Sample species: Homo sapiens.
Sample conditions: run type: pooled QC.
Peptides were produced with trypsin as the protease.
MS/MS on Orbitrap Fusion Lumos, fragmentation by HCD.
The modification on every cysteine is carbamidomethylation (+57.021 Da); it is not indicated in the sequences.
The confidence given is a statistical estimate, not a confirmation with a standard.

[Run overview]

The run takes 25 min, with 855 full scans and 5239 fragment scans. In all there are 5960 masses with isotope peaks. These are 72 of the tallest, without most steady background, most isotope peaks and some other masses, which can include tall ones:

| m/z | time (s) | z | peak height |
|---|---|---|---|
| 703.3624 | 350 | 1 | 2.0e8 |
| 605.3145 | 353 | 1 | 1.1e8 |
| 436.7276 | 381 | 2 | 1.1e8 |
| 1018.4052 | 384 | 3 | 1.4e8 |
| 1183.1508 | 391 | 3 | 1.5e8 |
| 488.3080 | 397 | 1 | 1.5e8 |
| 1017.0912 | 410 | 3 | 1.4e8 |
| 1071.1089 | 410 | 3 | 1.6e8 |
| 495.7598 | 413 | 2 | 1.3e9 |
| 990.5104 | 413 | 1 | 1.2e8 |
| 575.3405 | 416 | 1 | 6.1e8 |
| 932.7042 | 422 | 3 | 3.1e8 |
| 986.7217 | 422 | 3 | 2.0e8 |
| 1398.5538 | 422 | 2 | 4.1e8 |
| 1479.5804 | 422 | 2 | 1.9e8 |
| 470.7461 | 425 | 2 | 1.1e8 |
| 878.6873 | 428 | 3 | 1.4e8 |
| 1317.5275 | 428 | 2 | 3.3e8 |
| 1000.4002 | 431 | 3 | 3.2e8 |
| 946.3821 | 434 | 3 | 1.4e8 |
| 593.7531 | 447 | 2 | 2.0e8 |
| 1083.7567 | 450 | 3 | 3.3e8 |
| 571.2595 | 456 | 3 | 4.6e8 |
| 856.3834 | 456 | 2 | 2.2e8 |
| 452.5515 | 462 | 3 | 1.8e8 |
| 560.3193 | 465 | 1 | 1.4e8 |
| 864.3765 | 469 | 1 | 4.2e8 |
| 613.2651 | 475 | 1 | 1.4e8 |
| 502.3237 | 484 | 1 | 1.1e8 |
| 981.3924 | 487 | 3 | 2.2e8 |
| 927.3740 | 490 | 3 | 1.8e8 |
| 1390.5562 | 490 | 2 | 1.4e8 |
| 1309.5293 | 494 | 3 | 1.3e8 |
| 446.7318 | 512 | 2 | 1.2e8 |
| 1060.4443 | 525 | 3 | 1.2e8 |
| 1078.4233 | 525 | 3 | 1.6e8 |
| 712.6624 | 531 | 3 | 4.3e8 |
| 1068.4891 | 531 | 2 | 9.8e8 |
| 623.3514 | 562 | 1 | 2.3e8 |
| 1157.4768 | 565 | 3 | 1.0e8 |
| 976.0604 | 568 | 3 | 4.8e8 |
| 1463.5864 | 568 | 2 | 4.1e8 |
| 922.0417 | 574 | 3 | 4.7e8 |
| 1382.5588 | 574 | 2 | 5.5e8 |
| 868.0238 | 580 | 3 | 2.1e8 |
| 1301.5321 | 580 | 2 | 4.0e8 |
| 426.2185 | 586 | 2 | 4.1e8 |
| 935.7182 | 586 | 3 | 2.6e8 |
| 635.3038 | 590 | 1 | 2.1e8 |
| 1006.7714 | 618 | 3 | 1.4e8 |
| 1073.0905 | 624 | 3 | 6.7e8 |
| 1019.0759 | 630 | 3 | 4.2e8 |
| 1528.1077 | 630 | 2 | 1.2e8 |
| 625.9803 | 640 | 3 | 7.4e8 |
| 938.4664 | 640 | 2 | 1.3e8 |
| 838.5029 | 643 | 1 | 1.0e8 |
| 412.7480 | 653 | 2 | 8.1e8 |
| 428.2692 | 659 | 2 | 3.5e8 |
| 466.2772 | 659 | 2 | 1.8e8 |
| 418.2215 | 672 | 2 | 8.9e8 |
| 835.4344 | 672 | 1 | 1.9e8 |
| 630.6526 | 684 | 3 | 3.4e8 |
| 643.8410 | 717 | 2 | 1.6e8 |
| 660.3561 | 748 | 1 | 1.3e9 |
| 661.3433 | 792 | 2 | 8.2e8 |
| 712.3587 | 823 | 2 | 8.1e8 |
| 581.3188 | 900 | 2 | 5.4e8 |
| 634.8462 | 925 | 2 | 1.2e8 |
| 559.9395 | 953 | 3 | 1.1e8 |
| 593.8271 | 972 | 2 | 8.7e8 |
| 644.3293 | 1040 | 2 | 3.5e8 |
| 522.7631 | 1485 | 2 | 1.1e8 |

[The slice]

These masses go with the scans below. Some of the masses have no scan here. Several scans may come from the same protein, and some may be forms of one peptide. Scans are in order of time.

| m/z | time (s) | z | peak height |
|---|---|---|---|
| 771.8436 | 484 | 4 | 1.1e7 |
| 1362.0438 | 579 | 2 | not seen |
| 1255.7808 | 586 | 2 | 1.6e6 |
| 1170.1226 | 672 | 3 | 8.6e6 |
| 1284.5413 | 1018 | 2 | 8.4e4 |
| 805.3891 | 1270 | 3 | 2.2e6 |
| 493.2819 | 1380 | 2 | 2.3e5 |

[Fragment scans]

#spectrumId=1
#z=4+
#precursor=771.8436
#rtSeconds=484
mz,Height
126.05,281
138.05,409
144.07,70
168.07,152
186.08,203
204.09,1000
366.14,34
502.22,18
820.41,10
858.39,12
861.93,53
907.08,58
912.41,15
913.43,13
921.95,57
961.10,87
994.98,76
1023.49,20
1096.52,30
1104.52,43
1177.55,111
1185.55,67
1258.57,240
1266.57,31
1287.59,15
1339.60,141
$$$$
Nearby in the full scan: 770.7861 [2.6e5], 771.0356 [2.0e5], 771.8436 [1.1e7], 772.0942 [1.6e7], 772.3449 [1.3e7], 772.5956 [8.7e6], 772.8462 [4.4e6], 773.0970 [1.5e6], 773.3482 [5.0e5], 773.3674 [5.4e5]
ID: no peptide assigned

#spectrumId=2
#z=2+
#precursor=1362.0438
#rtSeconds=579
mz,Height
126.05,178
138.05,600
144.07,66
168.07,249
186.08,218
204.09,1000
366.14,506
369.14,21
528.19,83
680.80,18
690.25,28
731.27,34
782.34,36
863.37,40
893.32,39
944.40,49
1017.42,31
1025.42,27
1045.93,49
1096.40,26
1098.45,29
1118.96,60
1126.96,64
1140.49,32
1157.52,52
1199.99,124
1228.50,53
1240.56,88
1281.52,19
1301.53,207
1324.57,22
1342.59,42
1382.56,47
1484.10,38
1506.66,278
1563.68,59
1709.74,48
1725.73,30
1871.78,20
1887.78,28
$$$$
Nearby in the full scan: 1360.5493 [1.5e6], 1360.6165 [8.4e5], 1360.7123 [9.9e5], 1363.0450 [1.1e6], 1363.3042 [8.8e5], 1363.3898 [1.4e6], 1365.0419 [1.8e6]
ID: not identified

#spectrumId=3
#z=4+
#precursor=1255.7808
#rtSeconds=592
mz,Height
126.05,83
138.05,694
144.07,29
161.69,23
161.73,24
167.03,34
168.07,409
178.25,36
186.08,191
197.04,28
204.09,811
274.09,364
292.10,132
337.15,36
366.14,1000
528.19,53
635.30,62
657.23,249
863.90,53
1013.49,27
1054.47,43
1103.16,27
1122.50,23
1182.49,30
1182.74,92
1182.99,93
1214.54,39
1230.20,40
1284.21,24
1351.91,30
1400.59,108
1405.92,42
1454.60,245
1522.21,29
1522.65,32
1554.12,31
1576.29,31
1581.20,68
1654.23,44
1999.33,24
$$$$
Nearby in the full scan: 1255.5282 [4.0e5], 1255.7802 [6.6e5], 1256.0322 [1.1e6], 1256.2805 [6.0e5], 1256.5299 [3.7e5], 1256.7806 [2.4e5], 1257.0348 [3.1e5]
ID: not identified

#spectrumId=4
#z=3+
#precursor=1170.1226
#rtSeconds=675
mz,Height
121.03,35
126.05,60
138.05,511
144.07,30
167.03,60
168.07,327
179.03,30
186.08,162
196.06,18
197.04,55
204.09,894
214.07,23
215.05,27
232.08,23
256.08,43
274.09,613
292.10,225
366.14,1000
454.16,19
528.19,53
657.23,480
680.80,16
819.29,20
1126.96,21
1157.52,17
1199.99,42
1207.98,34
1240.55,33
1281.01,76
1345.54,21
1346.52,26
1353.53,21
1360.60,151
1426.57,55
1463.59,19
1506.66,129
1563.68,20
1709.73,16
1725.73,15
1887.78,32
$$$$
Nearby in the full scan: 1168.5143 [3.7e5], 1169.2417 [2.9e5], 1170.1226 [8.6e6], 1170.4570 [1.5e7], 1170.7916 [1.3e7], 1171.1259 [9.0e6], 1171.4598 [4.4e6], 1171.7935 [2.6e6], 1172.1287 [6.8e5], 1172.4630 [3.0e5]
ID: unknown

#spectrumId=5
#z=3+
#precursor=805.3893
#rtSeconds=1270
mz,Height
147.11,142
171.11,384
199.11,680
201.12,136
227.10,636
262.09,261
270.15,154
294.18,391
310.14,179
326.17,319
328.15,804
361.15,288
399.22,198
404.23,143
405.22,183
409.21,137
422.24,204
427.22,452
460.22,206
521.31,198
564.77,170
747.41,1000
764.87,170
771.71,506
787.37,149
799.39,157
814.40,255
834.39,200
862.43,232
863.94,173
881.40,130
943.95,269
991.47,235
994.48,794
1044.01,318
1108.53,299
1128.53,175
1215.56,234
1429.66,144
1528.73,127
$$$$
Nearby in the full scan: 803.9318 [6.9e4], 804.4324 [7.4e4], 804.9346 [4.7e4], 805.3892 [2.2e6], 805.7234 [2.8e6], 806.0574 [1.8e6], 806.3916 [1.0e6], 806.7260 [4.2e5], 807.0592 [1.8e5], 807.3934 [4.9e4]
ID: TPEVTCVVVDVSHEDPEVQFK - 0.99
Assignments: y1 147.11, a2 171.11, b2 199.11, internal VT 201.12, internal PE 227.10, internal TC 262.09, y2 294.18, b3-H2O 310.14, internal PEV 326.17, b3 328.15, internal VTC 361.15, a4 399.22, y3-H2O 404.23, y3-NH3 405.22, b4-H2O 409.21, y3 422.24, b4 427.22, internal VTCV 460.22, y4 521.31, y9++ 564.77, y6 747.41, y13++ 764.87, y20+++ 771.71, b7 787.37, parent-H2O+++ 799.39, y14++ 814.40, b15++ 834.39, y7 862.43, y15++ 863.94, y16++ 943.95, y8 991.47, y17++ 994.48, y18++ 1044.01, y19++ 1108.53, y9 1128.53, y10 1215.56, y12 1429.66, y13 1528.73

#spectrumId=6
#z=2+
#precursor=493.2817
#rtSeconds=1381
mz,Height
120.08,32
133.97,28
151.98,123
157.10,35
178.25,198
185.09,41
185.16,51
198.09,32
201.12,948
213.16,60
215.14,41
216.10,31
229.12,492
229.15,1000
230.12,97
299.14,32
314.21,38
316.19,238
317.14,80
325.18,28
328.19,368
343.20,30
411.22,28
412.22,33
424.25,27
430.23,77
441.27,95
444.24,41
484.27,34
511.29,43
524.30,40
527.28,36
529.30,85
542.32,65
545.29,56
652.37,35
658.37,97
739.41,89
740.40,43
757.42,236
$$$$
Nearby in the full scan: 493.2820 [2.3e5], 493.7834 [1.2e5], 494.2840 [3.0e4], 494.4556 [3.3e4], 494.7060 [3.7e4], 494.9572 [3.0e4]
ID: unassigned

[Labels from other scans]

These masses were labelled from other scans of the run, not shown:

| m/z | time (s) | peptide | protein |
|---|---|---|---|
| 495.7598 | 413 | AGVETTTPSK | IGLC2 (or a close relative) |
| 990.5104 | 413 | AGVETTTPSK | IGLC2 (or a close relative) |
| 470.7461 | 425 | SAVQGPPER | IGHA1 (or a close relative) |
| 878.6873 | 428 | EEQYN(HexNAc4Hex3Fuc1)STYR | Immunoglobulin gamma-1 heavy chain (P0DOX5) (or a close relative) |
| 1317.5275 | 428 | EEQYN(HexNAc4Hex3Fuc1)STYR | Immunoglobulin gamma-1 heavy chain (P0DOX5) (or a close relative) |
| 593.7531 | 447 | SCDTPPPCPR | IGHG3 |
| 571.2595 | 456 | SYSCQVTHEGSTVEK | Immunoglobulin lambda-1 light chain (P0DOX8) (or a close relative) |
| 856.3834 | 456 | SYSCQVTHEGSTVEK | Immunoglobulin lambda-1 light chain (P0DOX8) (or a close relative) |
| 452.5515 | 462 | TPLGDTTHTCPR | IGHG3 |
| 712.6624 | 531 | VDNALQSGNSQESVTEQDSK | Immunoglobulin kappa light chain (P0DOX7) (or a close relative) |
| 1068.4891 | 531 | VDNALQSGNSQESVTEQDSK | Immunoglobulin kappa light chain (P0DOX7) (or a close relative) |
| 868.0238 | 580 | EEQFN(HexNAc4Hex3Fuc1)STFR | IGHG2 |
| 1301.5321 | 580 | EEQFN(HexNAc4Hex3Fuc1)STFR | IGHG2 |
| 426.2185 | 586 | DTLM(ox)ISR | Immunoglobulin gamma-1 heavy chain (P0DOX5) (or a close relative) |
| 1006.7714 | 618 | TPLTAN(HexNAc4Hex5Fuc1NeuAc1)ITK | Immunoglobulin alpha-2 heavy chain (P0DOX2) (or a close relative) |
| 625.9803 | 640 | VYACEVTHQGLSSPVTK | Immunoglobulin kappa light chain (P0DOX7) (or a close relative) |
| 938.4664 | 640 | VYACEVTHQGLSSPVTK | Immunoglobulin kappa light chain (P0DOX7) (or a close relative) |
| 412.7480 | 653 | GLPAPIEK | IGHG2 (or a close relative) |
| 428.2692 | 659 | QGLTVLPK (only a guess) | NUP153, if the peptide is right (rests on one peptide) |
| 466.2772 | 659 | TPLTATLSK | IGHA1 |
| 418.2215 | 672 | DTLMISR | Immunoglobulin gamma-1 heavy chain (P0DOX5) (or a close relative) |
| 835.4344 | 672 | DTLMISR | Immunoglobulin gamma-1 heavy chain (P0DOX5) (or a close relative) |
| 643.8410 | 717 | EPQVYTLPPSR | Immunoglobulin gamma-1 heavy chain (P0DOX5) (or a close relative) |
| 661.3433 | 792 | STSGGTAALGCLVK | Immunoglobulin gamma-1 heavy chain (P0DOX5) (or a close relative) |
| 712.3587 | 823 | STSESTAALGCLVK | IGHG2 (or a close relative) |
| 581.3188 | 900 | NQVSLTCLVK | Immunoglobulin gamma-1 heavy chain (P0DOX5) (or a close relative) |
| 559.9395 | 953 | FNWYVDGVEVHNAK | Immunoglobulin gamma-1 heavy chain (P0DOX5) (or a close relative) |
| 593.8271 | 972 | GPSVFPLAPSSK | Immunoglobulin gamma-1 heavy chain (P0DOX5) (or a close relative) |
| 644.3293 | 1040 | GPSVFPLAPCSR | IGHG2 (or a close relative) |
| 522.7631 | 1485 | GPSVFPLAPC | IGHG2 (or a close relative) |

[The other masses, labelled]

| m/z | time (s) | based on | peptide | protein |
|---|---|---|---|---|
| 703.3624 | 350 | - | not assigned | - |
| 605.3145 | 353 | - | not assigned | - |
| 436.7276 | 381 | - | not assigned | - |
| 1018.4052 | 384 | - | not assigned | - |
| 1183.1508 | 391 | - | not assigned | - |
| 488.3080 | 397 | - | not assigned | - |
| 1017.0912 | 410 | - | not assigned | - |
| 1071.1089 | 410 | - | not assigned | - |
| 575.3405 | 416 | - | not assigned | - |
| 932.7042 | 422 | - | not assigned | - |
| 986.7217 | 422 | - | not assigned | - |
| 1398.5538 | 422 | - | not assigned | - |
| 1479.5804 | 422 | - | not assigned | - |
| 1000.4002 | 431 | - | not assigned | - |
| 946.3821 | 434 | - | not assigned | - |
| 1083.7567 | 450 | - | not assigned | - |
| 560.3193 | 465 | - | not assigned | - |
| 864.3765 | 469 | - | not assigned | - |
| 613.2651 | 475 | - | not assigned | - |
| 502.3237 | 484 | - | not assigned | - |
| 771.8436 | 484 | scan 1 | not assigned | - |
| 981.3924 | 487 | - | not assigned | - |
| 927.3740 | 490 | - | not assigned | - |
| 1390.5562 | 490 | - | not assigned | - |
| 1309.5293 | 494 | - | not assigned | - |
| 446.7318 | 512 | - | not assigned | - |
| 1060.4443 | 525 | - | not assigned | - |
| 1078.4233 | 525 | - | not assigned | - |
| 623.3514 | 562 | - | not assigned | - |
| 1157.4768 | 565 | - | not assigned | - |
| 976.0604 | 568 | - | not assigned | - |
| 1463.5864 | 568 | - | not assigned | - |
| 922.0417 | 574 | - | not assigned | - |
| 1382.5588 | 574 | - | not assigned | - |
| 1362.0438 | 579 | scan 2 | not assigned | - |
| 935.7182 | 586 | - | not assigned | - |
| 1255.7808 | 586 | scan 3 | not assigned | - |
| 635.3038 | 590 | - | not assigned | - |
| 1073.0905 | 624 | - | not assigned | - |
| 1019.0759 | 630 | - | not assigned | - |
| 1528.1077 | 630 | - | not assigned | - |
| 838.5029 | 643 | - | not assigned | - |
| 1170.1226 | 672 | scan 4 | not assigned | - |
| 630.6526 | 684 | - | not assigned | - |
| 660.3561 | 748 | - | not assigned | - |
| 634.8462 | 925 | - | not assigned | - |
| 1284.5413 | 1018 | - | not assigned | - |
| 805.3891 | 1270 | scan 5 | TPEVTCVVVDVSHEDPEVQFK | IGHG3 |
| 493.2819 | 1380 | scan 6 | not assigned | - |